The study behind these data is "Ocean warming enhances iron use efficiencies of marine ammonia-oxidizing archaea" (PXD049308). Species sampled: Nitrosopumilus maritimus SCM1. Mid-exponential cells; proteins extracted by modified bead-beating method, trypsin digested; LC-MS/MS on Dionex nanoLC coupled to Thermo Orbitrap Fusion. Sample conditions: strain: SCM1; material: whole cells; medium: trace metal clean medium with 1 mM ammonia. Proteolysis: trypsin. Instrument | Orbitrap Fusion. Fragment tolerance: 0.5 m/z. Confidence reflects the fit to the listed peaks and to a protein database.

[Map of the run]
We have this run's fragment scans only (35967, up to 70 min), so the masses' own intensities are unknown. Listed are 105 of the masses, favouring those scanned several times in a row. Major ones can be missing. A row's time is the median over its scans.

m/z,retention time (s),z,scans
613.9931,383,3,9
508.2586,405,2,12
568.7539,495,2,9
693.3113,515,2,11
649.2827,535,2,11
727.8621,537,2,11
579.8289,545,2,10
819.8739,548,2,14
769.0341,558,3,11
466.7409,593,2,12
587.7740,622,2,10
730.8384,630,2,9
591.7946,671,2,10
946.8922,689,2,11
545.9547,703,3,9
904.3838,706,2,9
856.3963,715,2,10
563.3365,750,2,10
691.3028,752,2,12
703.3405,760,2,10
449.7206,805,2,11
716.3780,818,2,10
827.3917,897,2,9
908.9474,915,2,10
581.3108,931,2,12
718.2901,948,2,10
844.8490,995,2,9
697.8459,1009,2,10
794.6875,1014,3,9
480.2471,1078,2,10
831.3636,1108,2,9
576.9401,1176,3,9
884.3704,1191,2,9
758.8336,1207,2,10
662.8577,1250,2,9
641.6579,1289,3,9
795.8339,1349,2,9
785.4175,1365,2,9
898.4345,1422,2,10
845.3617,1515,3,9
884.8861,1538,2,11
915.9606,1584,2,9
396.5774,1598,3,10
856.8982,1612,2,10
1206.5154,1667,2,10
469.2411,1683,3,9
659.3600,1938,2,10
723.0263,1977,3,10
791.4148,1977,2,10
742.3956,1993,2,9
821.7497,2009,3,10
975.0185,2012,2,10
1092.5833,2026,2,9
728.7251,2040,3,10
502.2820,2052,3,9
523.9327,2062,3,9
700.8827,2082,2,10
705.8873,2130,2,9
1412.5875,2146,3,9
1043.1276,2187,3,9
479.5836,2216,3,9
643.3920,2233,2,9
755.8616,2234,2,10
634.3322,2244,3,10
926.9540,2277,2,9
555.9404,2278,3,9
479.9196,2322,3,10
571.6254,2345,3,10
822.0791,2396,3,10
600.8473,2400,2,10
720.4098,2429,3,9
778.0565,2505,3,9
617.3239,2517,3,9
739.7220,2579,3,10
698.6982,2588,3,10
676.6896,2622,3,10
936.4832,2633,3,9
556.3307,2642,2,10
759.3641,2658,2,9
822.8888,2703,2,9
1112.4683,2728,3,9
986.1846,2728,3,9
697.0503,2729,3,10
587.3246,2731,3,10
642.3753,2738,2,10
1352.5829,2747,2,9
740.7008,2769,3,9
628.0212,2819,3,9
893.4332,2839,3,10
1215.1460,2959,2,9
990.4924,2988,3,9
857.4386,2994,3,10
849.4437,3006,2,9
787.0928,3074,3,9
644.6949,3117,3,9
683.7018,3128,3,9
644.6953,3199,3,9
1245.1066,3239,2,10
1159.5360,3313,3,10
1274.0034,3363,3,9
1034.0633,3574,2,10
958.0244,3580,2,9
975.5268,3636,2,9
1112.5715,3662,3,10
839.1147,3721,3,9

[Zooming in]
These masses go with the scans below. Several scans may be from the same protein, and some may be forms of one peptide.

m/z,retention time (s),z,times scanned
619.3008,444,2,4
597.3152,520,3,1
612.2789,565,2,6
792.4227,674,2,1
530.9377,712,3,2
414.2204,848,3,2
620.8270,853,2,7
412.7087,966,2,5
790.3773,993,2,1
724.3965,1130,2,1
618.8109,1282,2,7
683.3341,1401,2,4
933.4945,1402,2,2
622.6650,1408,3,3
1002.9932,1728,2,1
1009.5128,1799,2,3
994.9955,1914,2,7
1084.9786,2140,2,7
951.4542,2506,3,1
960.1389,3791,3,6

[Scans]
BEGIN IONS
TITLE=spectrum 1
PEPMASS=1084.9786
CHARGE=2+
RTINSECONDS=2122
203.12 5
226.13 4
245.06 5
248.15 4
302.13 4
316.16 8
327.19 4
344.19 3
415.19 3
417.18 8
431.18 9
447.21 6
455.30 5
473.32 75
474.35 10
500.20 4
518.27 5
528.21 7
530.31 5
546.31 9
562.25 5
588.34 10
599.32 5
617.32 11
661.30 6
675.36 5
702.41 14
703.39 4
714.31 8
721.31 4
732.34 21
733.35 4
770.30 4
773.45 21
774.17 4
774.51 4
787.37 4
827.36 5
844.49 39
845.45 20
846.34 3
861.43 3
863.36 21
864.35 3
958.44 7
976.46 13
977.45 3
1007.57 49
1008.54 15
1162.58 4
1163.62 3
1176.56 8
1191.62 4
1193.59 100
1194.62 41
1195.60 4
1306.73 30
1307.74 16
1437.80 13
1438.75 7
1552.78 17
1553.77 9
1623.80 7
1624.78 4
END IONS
Assignments: 203.12 b2, 248.15 y2, 302.13 b3, 417.18 b4, 455.30 y4-H2O, 473.32 y4, 474.35 y4 isotope, 518.27 a5, 528.21 b5-H2O, 546.31 b5, 588.34 y5, 599.32 b6-H2O, 617.32 b6, 702.41 y6, 703.39 y6 isotope, 714.31 b7-H2O, 732.34 b7, 733.35 b7 isotope, 773.45 y7, 827.36 y8-NH3, 844.49 y8, 863.36 b8, 864.35 b8 isotope, 958.44 b9-H2O, 976.46 b9, 977.45 b9 isotope, 1007.57 y9, 1008.54 y9 isotope, 1162.58 b10, 1163.62 b10 isotope, 1176.56 y10-NH3, 1193.59 y10, 1194.62 y10 isotope, 1306.73 y11, 1307.74 y11 isotope, 1437.80 y12, 1438.75 y12 isotope, 1552.78 y13, 1553.77 y13 isotope, 1623.80 y14, 1624.78 y14 isotope
ID: SDVDEADMIWYAANDPQTK
Conf.: 99%
From: 3-hydroxypropionate--CoA ligase [ADP-forming] (Nmar_1309, A9A2G6)

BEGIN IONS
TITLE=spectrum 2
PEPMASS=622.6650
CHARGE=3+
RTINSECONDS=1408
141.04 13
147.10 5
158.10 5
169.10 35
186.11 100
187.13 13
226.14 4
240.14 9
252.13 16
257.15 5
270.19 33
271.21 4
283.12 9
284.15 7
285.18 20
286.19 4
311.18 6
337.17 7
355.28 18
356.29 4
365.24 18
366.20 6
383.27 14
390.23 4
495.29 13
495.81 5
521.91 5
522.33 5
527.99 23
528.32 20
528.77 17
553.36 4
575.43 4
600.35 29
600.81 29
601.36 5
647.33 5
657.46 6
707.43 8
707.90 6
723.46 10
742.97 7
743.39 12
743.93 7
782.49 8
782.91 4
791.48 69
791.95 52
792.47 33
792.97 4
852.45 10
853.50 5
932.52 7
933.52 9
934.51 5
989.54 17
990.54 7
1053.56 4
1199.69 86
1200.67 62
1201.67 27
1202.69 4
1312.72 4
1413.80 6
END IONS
Assignments: 147.10 y1, 158.10 a2, 169.10 b2-NH3, 186.11 b2, 257.15 a3, 285.18 b3, 365.24 b4-NH3, 366.20 b4-NH3 isotope, 390.23 y4, 495.29 y9^2, 527.99 y15^3, 553.36 y5, 600.35 y11^2, 707.43 y13^2, 723.46 y7, 743.39 y14^2, 782.49 y15-H2O^2, 791.48 y15^2, 852.45 y8, 853.50 y8 isotope, 989.54 y9, 990.54 y9 isotope, 1199.69 y11, 1312.72 y12, 1413.80 y13
ID: ANVPATIPIHEGIYGGEK
Conf.: 99%
From: DUF7482 domain-containing protein (Nmar_1753, A9A2X2)

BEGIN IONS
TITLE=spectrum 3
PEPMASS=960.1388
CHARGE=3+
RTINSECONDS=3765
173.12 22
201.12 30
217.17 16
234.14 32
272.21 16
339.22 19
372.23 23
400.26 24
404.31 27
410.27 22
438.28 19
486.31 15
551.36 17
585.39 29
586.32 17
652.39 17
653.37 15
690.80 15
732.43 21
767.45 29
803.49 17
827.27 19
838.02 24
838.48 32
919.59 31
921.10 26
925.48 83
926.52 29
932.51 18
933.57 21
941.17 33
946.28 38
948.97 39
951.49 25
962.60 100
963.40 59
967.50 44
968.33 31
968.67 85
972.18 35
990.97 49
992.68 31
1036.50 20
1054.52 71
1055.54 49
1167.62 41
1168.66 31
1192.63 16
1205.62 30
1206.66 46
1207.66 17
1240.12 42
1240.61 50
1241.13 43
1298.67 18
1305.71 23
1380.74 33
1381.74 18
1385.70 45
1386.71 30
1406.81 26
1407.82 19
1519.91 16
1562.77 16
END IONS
Assignments: 217.17 y2-NH3, 234.14 y2, 404.31 y4, 410.27 a5 or b8^2, 438.28 b5, 551.36 y5, 585.39 b6, 652.39 y6, 690.80 b14^2, 732.43 b7, 767.45 y7, 838.48 y8, 925.48 y9, 926.52 y9 isotope, 968.67 b19-H2O^2, 1036.50 y10-H2O, 1054.52 y10, 1055.54 y10 isotope, 1167.62 y11, 1168.66 y11 isotope, 1192.63 b12, 1298.67 y12, 1305.71 b13-H2O, 1380.74 b14, 1381.74 b14 isotope, 1385.70 y13, 1386.71 y13 isotope, 1562.77 b16-H2O
ID: LGPVAFFSQSGTMGISMLESADTFGLSK
Conf.: 99%
From: 3-hydroxypropionate--CoA ligase [ADP-forming] (Nmar_1309, A9A2G6)

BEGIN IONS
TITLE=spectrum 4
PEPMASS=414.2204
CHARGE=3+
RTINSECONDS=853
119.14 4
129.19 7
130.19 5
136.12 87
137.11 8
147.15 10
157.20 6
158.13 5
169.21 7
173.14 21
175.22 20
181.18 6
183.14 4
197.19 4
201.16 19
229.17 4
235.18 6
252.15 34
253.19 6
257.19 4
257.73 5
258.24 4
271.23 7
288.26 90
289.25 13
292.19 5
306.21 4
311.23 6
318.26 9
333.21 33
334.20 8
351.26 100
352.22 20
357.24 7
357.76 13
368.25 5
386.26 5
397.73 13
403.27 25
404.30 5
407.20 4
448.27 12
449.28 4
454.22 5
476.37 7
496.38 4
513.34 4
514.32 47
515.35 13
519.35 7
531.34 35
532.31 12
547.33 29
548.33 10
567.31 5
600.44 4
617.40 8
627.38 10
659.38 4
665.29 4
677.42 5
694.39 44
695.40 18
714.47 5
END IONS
Assignments: 136.12 Imm-Y, 175.22 y1, 252.15 b2, 271.23 y2-NH3, 288.26 y2, 333.21 b3-H2O, 351.26 b3, 352.22 b3 isotope, 386.26 y3-NH3, 403.27 y3, 404.30 y3 isotope, 448.27 b4, 449.28 b4 isotope, 513.34 y4-H2O, 514.32 y4-NH3, 515.35 y4-NH3 isotope, 531.34 y4, 532.31 y4 isotope, 547.33 b5, 548.33 b5 isotope, 694.39 y5, 695.40 y5 isotope
ID: HNVPVYQDLR
Conf.: 99%
From: 3-hydroxypropionate--CoA ligase [ADP-forming] (Nmar_1309, A9A2G6)

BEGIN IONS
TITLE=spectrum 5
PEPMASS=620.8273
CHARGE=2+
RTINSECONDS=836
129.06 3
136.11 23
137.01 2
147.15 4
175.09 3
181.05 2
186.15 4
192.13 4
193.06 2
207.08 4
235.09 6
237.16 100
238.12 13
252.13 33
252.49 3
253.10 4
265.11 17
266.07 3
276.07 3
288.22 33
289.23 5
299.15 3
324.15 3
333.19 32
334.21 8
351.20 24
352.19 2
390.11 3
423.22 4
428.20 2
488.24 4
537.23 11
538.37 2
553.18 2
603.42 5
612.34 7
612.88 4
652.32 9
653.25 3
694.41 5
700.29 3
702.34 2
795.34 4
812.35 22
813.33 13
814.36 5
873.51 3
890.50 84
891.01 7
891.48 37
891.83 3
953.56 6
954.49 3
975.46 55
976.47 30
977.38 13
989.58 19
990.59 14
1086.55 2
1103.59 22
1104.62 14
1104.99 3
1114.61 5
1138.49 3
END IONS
The same neutral mass as scan 4, at another charge and at about the same time. The peaks in common include that scan's b2, b3, y1, y2 and y5.
Assignments: 136.11 Imm-Y, 175.09 y1, 235.09 b2-NH3, 252.13 b2, 288.22 y2, 333.19 b3-H2O, 351.20 b3, 352.19 b3 isotope, 694.41 y5, 873.51 y7-NH3, 890.50 y7, 953.56 b8, 954.49 b8 isotope, 989.58 y8, 990.59 y8 isotope, 1086.55 y9-NH3, 1103.59 y9, 1104.62 y9 isotope
ID: HNVPVYQDLR
Conf.: 99%
From: 3-hydroxypropionate--CoA ligase [ADP-forming] (Nmar_1309, A9A2G6)

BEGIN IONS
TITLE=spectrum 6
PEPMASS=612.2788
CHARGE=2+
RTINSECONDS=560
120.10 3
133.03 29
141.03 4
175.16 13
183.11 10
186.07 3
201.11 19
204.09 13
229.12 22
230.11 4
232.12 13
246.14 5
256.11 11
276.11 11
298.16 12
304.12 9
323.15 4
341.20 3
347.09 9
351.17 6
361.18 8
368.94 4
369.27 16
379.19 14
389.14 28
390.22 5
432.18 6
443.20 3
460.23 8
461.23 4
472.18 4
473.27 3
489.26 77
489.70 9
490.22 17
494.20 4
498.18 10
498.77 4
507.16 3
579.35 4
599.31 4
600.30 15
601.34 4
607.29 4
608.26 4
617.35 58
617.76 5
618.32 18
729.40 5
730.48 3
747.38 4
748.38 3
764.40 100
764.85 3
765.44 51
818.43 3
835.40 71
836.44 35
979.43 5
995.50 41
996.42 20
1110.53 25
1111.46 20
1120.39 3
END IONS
Assignments: 120.10 Imm-F, 175.16 y1, 201.11 a2, 229.12 b2, 304.12 y2, 361.18 a3, 389.14 b3, 390.22 b3 isotope, 443.20 b4-NH3, 460.23 b4, 472.18 y4-NH3, 489.26 y4, 498.18 y8^2, 579.35 a5, 599.31 y5-H2O, 600.30 y5-NH3, 601.34 y5-NH3 isotope, 607.29 b5, 617.35 y5, 747.38 y6-NH3, 764.40 y6, 818.43 y7-NH3, 835.40 y7, 836.44 y7 isotope, 995.50 y8, 996.42 y8 isotope, 1110.53 y9, 1111.46 y9 isotope
ID: LDC[Carbamidomethyl]AFQGQER
Conf.: 99%
From: 3-hydroxypropionate--CoA ligase [ADP-forming] (Nmar_1309, A9A2G6)

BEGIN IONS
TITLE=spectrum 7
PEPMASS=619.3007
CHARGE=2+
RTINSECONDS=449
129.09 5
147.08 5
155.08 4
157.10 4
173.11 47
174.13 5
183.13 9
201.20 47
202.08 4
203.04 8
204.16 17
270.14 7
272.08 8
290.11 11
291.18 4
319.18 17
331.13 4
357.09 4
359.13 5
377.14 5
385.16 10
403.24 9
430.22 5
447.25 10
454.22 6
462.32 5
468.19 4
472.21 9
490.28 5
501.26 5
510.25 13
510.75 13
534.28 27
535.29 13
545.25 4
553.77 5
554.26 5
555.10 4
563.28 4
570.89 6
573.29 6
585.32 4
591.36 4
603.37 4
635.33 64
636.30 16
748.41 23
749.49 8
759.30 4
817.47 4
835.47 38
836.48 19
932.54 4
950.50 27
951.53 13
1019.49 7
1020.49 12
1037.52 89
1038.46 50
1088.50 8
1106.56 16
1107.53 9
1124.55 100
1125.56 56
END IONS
Assignments: 129.09 y1-H2O, 147.08 y1, 173.11 a2, 183.13 b2-H2O, 201.20 b2, 204.16 y2, 270.14 b3-H2O, 319.18 y3, 385.16 b4-H2O, 403.24 b4, 430.22 y4-NH3, 447.25 y4, 462.32 a5, 472.21 b5-H2O, 490.28 b5, 510.25 y10-H2O^2, 534.28 y5, 535.29 y5 isotope, 585.32 b6-H2O, 603.37 b6, 635.33 y6, 636.30 y6 isotope, 748.41 y7, 749.49 y7 isotope, 817.47 y8-H2O, 835.47 y8, 836.48 y8 isotope, 932.54 y9-H2O, 950.50 y9, 951.53 y9 isotope, 1019.49 y10-H2O, 1020.49 y10-NH3, 1037.52 y10, 1038.46 y10 isotope, 1106.56 y11-H2O, 1124.55 y11, 1125.56 y11 isotope
ID: ISSDSLTSQDGK
Conf.: 99%
From: DNA-binding protein (Nmar_0644, A9A3B1)

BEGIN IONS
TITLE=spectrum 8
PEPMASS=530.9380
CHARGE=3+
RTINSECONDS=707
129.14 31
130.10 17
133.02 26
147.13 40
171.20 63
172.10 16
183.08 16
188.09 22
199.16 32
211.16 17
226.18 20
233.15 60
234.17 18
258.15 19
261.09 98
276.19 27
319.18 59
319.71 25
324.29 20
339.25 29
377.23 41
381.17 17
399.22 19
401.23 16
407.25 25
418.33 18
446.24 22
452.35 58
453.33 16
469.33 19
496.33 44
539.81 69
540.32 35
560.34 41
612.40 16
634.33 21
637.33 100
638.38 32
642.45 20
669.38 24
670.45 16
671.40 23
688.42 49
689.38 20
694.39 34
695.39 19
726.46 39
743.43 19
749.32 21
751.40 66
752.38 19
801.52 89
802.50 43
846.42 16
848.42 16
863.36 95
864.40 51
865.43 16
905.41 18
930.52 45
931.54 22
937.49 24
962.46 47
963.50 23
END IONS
Assignments: 129.14 y1-H2O, 147.13 y1, 226.18 b2, 258.15 y2-H2O, 276.19 y2, 339.25 b3, 377.23 y3, 452.35 b4, 453.33 b4 isotope, 540.32 y4, 612.40 b5, 637.33 y5, 638.38 y5 isotope, 669.38 b6, 694.39 y6, 695.39 y6 isotope, 726.46 b7, 751.40 y7, 752.38 y7 isotope, 848.42 y8-NH3, 905.41 y9-NH3
ID: KPLLC[Carbamidomethyl]GGNGGPYTEK
Conf.: 99%
From: 3-hydroxypropionate--CoA ligase [ADP-forming] (Nmar_1309, A9A2G6)

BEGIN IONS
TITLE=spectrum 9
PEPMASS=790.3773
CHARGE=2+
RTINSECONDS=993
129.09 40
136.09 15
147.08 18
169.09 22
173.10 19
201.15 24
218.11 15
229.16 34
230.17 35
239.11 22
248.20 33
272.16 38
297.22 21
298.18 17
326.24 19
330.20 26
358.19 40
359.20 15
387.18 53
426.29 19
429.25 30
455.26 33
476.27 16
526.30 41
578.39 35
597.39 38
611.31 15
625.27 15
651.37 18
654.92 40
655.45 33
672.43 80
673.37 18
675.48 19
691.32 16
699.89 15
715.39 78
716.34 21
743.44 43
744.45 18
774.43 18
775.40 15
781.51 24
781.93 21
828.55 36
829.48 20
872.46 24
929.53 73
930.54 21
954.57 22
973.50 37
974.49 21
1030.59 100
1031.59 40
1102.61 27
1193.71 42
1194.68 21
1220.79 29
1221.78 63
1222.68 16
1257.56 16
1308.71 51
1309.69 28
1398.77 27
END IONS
Assignments: 129.09 y1-H2O, 136.09 Imm-Y, 147.08 y1, 173.10 b2, 230.17 y2-H2O, 248.20 y2, 272.16 b3, 387.18 b4, 578.39 y5, 597.39 y10^2, 651.37 b6, 654.92 y11^2, 715.39 y6, 716.34 y6 isotope, 781.51 precursor-H2O^2, 828.55 y7, 829.48 y7 isotope, 929.53 y8, 930.54 y8 isotope, 1030.59 y9, 1031.59 y9 isotope, 1193.71 y10, 1194.68 y10 isotope, 1308.71 y11, 1309.69 y11 isotope
ID: DGVDYTTIHC[Carbamidomethyl]GITK
Conf.: 99%
From: Phosphomethylpyrimidine synthase (Nmar_0543, A9A226)

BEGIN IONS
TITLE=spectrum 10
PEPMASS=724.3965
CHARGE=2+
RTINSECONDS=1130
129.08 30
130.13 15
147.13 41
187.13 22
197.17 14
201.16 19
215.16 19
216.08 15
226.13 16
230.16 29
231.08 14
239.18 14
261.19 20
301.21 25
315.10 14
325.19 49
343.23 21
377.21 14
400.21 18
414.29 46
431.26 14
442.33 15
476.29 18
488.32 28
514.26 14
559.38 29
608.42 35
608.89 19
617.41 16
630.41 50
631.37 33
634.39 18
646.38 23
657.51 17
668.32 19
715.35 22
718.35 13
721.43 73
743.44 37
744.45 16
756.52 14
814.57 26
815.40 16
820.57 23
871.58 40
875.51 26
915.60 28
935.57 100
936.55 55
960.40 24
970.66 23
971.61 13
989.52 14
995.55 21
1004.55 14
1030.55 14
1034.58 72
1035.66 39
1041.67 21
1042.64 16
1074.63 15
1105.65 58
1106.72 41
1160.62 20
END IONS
Assignments: 129.08 y1-H2O, 147.13 y1, 187.13 a2, 197.17 b2-H2O, 215.16 b2, 325.19 b3-H2O, 343.23 b3, 414.29 b4, 488.32 y4-H2O, 617.41 y5-NH3 or y11^2, 634.39 y5, 715.35 precursor-H2O^2, 721.43 y6, 814.57 b8, 815.40 b8 isotope, 820.57 y7, 935.57 y8, 936.55 y8 isotope, 1034.58 y9, 1035.66 y9 isotope, 1105.65 y10, 1106.72 y10 isotope
ID: ITQAVDVSQM[Oxidation]IVK
Conf.: 99%
From: DNA-binding protein (Nmar_0644, A9A3B1)

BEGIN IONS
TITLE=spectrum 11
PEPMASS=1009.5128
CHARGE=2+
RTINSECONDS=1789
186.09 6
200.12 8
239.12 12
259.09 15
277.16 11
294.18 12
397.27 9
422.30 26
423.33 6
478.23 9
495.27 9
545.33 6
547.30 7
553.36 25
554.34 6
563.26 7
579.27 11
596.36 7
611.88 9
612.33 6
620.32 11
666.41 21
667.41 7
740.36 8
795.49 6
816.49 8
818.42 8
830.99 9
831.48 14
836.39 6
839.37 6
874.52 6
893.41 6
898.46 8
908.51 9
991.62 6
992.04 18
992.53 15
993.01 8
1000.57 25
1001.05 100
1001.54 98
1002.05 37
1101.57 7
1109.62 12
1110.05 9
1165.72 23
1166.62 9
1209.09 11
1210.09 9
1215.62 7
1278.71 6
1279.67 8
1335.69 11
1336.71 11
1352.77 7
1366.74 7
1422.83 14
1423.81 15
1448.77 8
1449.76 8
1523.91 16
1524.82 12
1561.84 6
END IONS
Assignments: 200.12 b2, 277.16 y2-NH3, 294.18 y2, 422.30 y4, 423.33 y4 isotope, 478.23 b5-NH3, 495.27 b5, 553.36 y5, 554.34 y5 isotope, 579.27 b6-NH3, 596.36 b6, 620.32 b14^2, 666.41 y6, 667.41 y6 isotope, 740.36 b8, 830.99 y17^2, 836.39 b9-NH3, 874.52 y18^2, 893.41 b10-NH3, 1000.57 precursor-H2O^2, 1165.72 y12, 1166.62 y12 isotope, 1278.71 y13, 1335.69 b15-NH3, 1336.71 b15-NH3 isotope, 1352.77 b15, 1422.83 y15, 1423.81 y15 isotope, 1448.77 b16-NH3, 1449.76 b16-NH3 isotope, 1523.91 y16, 1524.82 y16 isotope
ID: QAASHTGSLGGSNAIIMGAFK
Conf.: 99%
From: 3-hydroxypropionate--CoA ligase [ADP-forming] (Nmar_1309, A9A2G6)

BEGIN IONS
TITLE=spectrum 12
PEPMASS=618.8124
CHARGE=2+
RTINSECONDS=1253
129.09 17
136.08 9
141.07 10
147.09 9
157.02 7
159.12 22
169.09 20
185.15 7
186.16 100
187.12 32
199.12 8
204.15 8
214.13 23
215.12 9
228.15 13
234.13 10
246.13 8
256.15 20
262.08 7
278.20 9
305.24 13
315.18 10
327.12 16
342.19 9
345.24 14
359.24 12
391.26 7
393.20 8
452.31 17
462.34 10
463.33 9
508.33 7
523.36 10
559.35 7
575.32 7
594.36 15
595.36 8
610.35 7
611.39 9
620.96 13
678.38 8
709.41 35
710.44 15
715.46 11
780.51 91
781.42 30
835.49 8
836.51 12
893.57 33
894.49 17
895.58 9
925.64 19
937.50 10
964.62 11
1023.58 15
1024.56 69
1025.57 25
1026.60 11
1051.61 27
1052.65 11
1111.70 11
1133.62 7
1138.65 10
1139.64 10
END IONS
Assignments: 129.09 y1-H2O, 147.09 y1, 186.16 a2, 214.13 b2, 234.13 y2, 462.34 y4, 575.32 y5, 835.49 y7, 1023.58 y9
ID: NVSTMEIDISK
Conf.: 90%
From: DNA-binding protein (Nmar_0644, A9A3B1)

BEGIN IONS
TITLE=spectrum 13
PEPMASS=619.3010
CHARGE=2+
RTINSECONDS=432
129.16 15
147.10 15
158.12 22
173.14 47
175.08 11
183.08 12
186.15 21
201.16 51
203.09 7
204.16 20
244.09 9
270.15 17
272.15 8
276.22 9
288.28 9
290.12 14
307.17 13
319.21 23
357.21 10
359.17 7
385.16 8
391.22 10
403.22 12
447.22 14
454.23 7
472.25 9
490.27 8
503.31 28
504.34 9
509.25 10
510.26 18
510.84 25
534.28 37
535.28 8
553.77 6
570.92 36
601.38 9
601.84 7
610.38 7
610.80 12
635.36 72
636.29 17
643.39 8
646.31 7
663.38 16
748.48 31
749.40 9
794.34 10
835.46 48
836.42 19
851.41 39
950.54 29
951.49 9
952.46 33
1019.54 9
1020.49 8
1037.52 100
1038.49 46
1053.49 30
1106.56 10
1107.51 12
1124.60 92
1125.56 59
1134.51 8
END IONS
Same precursor as scan 7 and at about the same time. Recurring here: that scan's y4, y5, y6, y7, y8, y9, y10 and y11.
Assignments: 129.16 y1-H2O, 147.10 y1, 173.14 a2, 183.08 b2-H2O, 186.15 y2-H2O, 201.16 b2, 204.16 y2, 270.15 b3-H2O, 288.28 b3, 319.21 y3, 385.16 b4-H2O, 403.22 b4, 447.22 y4, 472.25 b5-H2O, 490.27 b5, 534.28 y5, 535.28 y5 isotope, 553.77 y11-H2O^2, 610.38 precursor-H2O^2, 635.36 y6, 636.29 y6 isotope, 748.48 y7, 749.40 y7 isotope, 835.46 y8, 836.42 y8 isotope, 950.54 y9, 951.49 y9 isotope, 1019.54 y10-H2O, 1037.52 y10, 1038.49 y10 isotope, 1106.56 y11-H2O, 1107.51 y11-NH3, 1124.60 y11, 1125.56 y11 isotope
ID: ISSDSLTSQDGK
Conf.: 99%
From: DNA-binding protein (Nmar_0644, A9A3B1)

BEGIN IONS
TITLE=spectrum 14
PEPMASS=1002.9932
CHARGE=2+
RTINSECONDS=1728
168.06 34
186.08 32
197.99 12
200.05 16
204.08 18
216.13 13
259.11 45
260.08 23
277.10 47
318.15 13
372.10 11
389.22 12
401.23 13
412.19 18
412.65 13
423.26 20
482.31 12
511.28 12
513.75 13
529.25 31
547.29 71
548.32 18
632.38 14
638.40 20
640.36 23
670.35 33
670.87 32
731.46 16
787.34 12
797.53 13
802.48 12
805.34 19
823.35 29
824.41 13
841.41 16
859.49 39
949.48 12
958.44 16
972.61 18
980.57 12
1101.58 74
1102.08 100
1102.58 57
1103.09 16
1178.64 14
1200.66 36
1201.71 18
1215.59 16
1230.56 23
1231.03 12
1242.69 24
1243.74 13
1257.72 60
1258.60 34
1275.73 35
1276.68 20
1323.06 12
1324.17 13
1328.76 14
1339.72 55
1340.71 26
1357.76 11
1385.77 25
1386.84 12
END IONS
Assignments: 318.15 b3, 389.22 y3, 401.23 b4-H2O, 632.38 y5, 731.46 b8-NH3, 787.34 b9-H2O, 802.48 y7, 805.34 b9, 841.41 y8-H2O, 859.49 y8, 972.61 y9, 1200.66 y11, 1201.71 y11 isotope, 1242.69 b14-H2O, 1243.74 b14-H2O isotope, 1257.72 y12, 1258.60 y12 isotope, 1328.76 y13, 1385.77 y14, 1386.84 y14 isotope
ID: VAM[Oxidation]TSNGAGPMIGGIDQLEK
Conf.: 99%
From: 3-hydroxypropionate--CoA ligase [ADP-forming] (Nmar_1309, A9A2G6)

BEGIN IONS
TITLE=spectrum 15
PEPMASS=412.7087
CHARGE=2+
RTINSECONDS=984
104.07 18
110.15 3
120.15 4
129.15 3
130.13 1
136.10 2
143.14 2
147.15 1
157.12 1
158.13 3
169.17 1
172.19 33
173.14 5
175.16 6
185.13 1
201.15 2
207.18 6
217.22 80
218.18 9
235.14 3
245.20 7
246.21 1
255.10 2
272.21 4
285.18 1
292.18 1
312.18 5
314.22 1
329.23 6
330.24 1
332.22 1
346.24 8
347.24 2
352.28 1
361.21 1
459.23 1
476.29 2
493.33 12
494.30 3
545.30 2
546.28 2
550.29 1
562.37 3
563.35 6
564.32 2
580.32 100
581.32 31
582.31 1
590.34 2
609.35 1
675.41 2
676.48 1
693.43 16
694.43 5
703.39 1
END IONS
Assignments: 120.15 Imm-F, 158.13 y1-NH3, 175.16 y1, 217.22 a2, 245.20 b2, 272.21 y2-NH3, 329.23 y3-NH3, 346.24 y3, 476.29 y4-NH3, 493.33 y4, 494.30 y4 isotope, 562.37 y5-H2O, 563.35 y5-NH3, 564.32 y5-NH3 isotope, 580.32 y5, 581.32 y5 isotope, 675.41 y6-H2O, 693.43 y6, 694.43 y6 isotope
ID: MISFGNR
Conf.: 99%
From: 3-hydroxypropionate--CoA ligase [ADP-forming] (Nmar_1309, A9A2G6)

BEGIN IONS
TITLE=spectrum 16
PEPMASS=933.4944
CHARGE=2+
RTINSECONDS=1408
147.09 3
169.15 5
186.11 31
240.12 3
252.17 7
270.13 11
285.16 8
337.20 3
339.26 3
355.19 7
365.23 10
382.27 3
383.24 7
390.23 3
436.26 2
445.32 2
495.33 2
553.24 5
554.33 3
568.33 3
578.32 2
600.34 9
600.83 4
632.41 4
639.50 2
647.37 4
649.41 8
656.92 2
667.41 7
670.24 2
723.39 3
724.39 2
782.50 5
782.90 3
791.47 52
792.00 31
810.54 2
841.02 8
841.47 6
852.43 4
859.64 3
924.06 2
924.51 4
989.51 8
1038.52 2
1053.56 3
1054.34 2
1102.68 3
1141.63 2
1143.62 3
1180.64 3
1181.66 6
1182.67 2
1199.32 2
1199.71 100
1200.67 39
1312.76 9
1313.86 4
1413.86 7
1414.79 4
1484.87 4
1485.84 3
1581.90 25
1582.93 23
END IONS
The same neutral mass as scan 2, at another charge and at about the same time. The peaks in common include that scan's y8, y9, y9^2, y11, y11^2, y12, y13 and y15^2.
Assignments: 147.09 y1, 169.15 b2-NH3, 186.11 b2, 285.16 b3, 365.23 b4-NH3, 382.27 b4, 390.23 y4, 436.26 b5-NH3, 495.33 y9^2, 553.24 y5, 554.33 b6, 600.34 y11^2, 639.50 a7, 649.41 b7-H2O or y6-NH3, 656.92 y12^2, 667.41 b7, 723.39 y7, 791.47 y15^2, 841.02 y16^2, 852.43 y8, 859.64 b9-H2O, 924.51 precursor-H2O^2, 989.51 y9, 1102.68 y10, 1143.62 b11, 1181.66 y11-H2O, 1199.71 y11, 1312.76 y12, 1413.86 y13, 1414.79 y13 isotope, 1484.87 y14, 1485.84 y14 isotope, 1581.90 y15, 1582.93 y15 isotope
ID: ANVPATIPIHEGIYGGEK
Conf.: 99%
From: DUF7482 domain-containing protein (Nmar_1753, A9A2X2)

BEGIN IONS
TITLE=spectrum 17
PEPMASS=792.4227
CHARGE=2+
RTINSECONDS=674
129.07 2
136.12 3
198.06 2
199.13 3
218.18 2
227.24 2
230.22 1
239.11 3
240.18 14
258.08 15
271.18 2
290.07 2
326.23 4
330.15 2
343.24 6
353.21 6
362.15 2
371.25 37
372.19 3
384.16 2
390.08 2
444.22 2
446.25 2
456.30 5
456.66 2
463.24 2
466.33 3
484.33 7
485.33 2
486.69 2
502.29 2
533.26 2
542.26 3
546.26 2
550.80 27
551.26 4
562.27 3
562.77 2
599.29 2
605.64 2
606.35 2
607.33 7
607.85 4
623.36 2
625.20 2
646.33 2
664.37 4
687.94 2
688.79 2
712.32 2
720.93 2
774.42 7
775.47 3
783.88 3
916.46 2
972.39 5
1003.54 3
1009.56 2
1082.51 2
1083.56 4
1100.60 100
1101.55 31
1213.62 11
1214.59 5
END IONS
Assignments: 240.18 b3-H2O, 258.08 b3, 343.24 a4, 353.21 b4-H2O, 371.25 b4, 372.19 y3, 456.30 a5, 466.33 b5-H2O, 484.33 b5, 485.33 b5 isotope, 550.80 y9^2, 1003.54 y8, 1083.56 y9-NH3, 1100.60 y9, 1101.55 y9 isotope, 1213.62 y10, 1214.59 y10 isotope
ID: GSIIIPSNNC[Carbamidomethyl]RPQK
Conf.: 99%
From: Phosphomethylpyrimidine synthase (Nmar_0543, A9A226)

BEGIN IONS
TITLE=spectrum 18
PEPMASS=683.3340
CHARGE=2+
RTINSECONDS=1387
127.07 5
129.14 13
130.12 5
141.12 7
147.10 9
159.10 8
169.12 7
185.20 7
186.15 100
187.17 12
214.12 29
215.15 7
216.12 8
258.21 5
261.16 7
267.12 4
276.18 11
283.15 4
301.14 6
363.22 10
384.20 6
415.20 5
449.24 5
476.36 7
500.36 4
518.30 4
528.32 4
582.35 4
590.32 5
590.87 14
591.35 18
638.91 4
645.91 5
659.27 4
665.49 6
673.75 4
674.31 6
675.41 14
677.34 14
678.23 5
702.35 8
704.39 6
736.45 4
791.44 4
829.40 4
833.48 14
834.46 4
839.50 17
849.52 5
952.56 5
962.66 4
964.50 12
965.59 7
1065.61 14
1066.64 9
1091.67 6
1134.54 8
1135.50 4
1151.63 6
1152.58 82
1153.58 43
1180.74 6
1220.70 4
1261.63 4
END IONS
Relative to scan 12, this peptide measures about 129.04 Da heavier. Recurring here: scan 12's b2. Moved by the same mass: scan 12's y1 to 276.18 (y2 here), y2 to 363.22 (y3 here), y4 to 591.35 (y5 here), y5 to 704.39 (y6 here), y7 to 964.50 (y8 here).
Assignments: 186.15 a2, 214.12 b2, 258.21 y2-H2O, 276.18 y2, 283.15 b3-H2O, 301.14 b3, 363.22 y3, 384.20 b4-H2O, 476.36 y4, 591.35 y5, 674.31 precursor-H2O^2, 704.39 y6, 833.48 y7, 834.46 y7 isotope, 964.50 y8, 965.59 y8 isotope, 1065.61 y9, 1066.64 y9 isotope, 1134.54 y10-H2O, 1152.58 y10, 1153.58 y10 isotope
ID: NVSTMEIDISKE
Conf.: 99%
From: DNA-binding protein (Nmar_0644, A9A3B1)

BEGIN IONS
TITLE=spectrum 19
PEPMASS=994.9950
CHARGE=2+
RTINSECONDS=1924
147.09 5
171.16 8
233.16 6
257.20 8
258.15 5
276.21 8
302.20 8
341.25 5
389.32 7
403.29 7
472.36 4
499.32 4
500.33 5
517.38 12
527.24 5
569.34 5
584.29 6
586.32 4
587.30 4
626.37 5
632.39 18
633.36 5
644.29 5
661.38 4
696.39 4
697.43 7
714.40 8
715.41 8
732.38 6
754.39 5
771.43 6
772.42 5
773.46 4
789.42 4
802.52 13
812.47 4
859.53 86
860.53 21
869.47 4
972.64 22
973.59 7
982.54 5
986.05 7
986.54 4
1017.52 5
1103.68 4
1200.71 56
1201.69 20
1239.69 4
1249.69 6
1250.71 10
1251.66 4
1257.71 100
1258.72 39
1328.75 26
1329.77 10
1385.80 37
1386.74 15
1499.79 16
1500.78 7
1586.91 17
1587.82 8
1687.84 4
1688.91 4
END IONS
Against scan 14, this peptide measures about 16.00 Da lighter. The peaks in common include that scan's y5, y7, y8, y9, y11, y12, y13 and y14. Moved by the same mass: that scan's b3 to 302.20, b9 to 789.42.
Assignments: 147.09 y1, 171.16 b2, 276.21 y2, 302.20 b3, 389.32 y3, 403.29 b4, 472.36 b5-H2O, 499.32 y4-H2O, 500.33 y4-NH3, 517.38 y4, 586.32 b6-H2O, 587.30 b6-NH3, 632.39 y5, 644.29 b7-NH3, 661.38 b7, 714.40 b8-H2O, 732.38 b8, 771.43 b9-H2O, 789.42 b9, 802.52 y7, 859.53 y8, 860.53 y8 isotope, 869.47 b10-NH3, 972.64 y9, 973.59 y9 isotope, 986.05 precursor-H2O^2, 1017.52 b11, 1103.68 y10, 1200.71 y11, 1201.69 y11 isotope, 1239.69 y12-H2O, 1257.71 y12, 1258.72 y12 isotope, 1328.75 y13, 1329.77 y13 isotope, 1385.80 y14, 1386.74 y14 isotope, 1499.79 y15, 1500.78 y15 isotope, 1586.91 y16, 1587.82 y16 isotope, 1687.84 y17, 1688.91 y17 isotope
ID: VAMTSNGAGPMIGGIDQLEK
Conf.: 99%
From: 3-hydroxypropionate--CoA ligase [ADP-forming] (Nmar_1309, A9A2G6)

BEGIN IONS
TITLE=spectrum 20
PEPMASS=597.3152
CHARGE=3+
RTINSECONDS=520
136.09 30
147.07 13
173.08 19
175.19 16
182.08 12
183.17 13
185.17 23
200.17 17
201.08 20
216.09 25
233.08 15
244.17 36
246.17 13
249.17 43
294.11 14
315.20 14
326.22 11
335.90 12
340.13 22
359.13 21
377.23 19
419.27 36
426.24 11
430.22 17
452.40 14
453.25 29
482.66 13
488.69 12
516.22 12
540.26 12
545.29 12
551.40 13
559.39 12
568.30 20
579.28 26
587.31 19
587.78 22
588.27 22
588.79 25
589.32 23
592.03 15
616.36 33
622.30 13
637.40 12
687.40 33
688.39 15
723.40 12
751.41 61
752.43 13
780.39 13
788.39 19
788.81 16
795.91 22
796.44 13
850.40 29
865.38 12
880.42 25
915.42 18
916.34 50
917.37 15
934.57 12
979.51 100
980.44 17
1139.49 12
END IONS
Relative to scan 8, the neutral mass is about 199.13 Da heavier. The peaks in common include scan 8's y1, y3, y4, y5 and y7.
Assignments: 136.09 Imm-Y, 147.07 y1, 182.08 b2-H2O, 183.17 b2-NH3, 200.17 b2, 326.22 b6^2, 359.13 y3-H2O, 377.23 y3, 540.26 y4, 637.40 y5, 751.41 y7, 752.43 y7 isotope, 795.91 y15^2, 865.38 y8, 979.51 y10, 980.44 y10 isotope, 1139.49 y11
ID: AKKPLLC[Carbamidomethyl]GGNGGPYTEK
Conf.: 99%
From: 3-hydroxypropionate--CoA ligase [ADP-forming] (Nmar_1309, A9A2G6)

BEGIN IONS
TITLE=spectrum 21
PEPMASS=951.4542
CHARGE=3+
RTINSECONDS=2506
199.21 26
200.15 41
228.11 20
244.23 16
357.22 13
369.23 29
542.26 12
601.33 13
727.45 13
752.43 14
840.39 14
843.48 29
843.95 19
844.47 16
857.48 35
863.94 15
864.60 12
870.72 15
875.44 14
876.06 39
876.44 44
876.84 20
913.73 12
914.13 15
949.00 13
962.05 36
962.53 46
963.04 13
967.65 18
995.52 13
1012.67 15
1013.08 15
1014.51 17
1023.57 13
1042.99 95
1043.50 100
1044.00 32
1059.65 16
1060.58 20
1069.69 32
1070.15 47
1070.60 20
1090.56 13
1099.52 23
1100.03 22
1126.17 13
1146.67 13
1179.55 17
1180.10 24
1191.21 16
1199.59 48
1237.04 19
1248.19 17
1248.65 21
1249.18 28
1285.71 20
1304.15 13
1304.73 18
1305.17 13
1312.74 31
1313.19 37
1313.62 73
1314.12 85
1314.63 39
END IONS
Assignments: 199.21 a2, 857.48 y22^3, 875.44 y15^2, 876.44 y23^3, 914.13 y24^3, 949.00 y16^2, 995.52 y8, 1014.51 y17^2, 1042.99 y18^2, 1099.52 y19^2, 1179.55 y20^2, 1199.59 b11-H2O, 1237.04 y21^2, 1313.62 y23^2
ID: IIGPNC[Carbamidomethyl]IGMFNAANRLDC[Carbamidomethyl]AFQGQER
Conf.: 90%
From: 3-hydroxypropionate--CoA ligase [ADP-forming] (Nmar_1309, A9A2G6)

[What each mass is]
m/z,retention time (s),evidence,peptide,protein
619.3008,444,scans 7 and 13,ISSDSLTSQDGK,DNA-binding protein (A9A3B1)
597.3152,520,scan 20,AKKPLLC[Carbamidomethyl]GGNGGPYTEK,Nmar_1309
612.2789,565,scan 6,LDC[Carbamidomethyl]AFQGQER,Nmar_1309
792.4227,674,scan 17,GSIIIPSNNC[Carbamidomethyl]RPQK,Phosphomethylpyrimidine synthase (A9A226)
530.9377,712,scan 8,KPLLC[Carbamidomethyl]GGNGGPYTEK,Nmar_1309
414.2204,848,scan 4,HNVPVYQDLR,Nmar_1309
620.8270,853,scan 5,HNVPVYQDLR,Nmar_1309
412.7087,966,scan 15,MISFGNR,Nmar_1309
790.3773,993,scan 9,DGVDYTTIHC[Carbamidomethyl]GITK,Phosphomethylpyrimidine synthase (A9A226)
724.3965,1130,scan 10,ITQAVDVSQM[Oxidation]IVK,DNA-binding protein (A9A3B1)
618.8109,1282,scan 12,NVSTMEIDISK,DNA-binding protein (A9A3B1)
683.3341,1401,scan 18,NVSTMEIDISKE,DNA-binding protein (A9A3B1)
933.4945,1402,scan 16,ANVPATIPIHEGIYGGEK,DUF7482 domain-containing protein (A9A2X2)
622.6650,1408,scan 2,ANVPATIPIHEGIYGGEK,DUF7482 domain-containing protein (A9A2X2)
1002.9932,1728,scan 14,VAM[Oxidation]TSNGAGPMIGGIDQLEK,Nmar_1309
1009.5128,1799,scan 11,QAASHTGSLGGSNAIIMGAFK,Nmar_1309
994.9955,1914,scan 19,VAMTSNGAGPMIGGIDQLEK,Nmar_1309
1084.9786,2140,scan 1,SDVDEADMIWYAANDPQTK,Nmar_1309
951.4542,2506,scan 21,IIGPNC[Carbamidomethyl]IGMFNAANRLDC[Carbamidomethyl]AFQGQER,Nmar_1309
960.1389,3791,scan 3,LGPVAFFSQSGTMGISMLESADTFGLSK,Nmar_1309

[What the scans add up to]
- Scans 1, 3, 4, 5, 6, 8, 11, 14, 15, 19, 20 and 21: 10 peptides of 3-hydroxypropionate--CoA ligase [ADP-forming] (Nmar_1309, A9A2G6). These scans cover residues 372-396, 402-455, 499-519, 550-569, 654-670 and 678-687 of its 705 residues.
- Scans 7, 10, 12, 13 and 18: 4 peptides of DNA-binding protein (Nmar_0644, A9A3B1). These scans cover residues 26-38, 52-63 and 66-77 of its 77 residues.
- Scans 9 and 17: 2 peptides of Phosphomethylpyrimidine synthase (Nmar_0543, A9A226). These scans cover residues 38-51 and 157-170 of its 442 residues.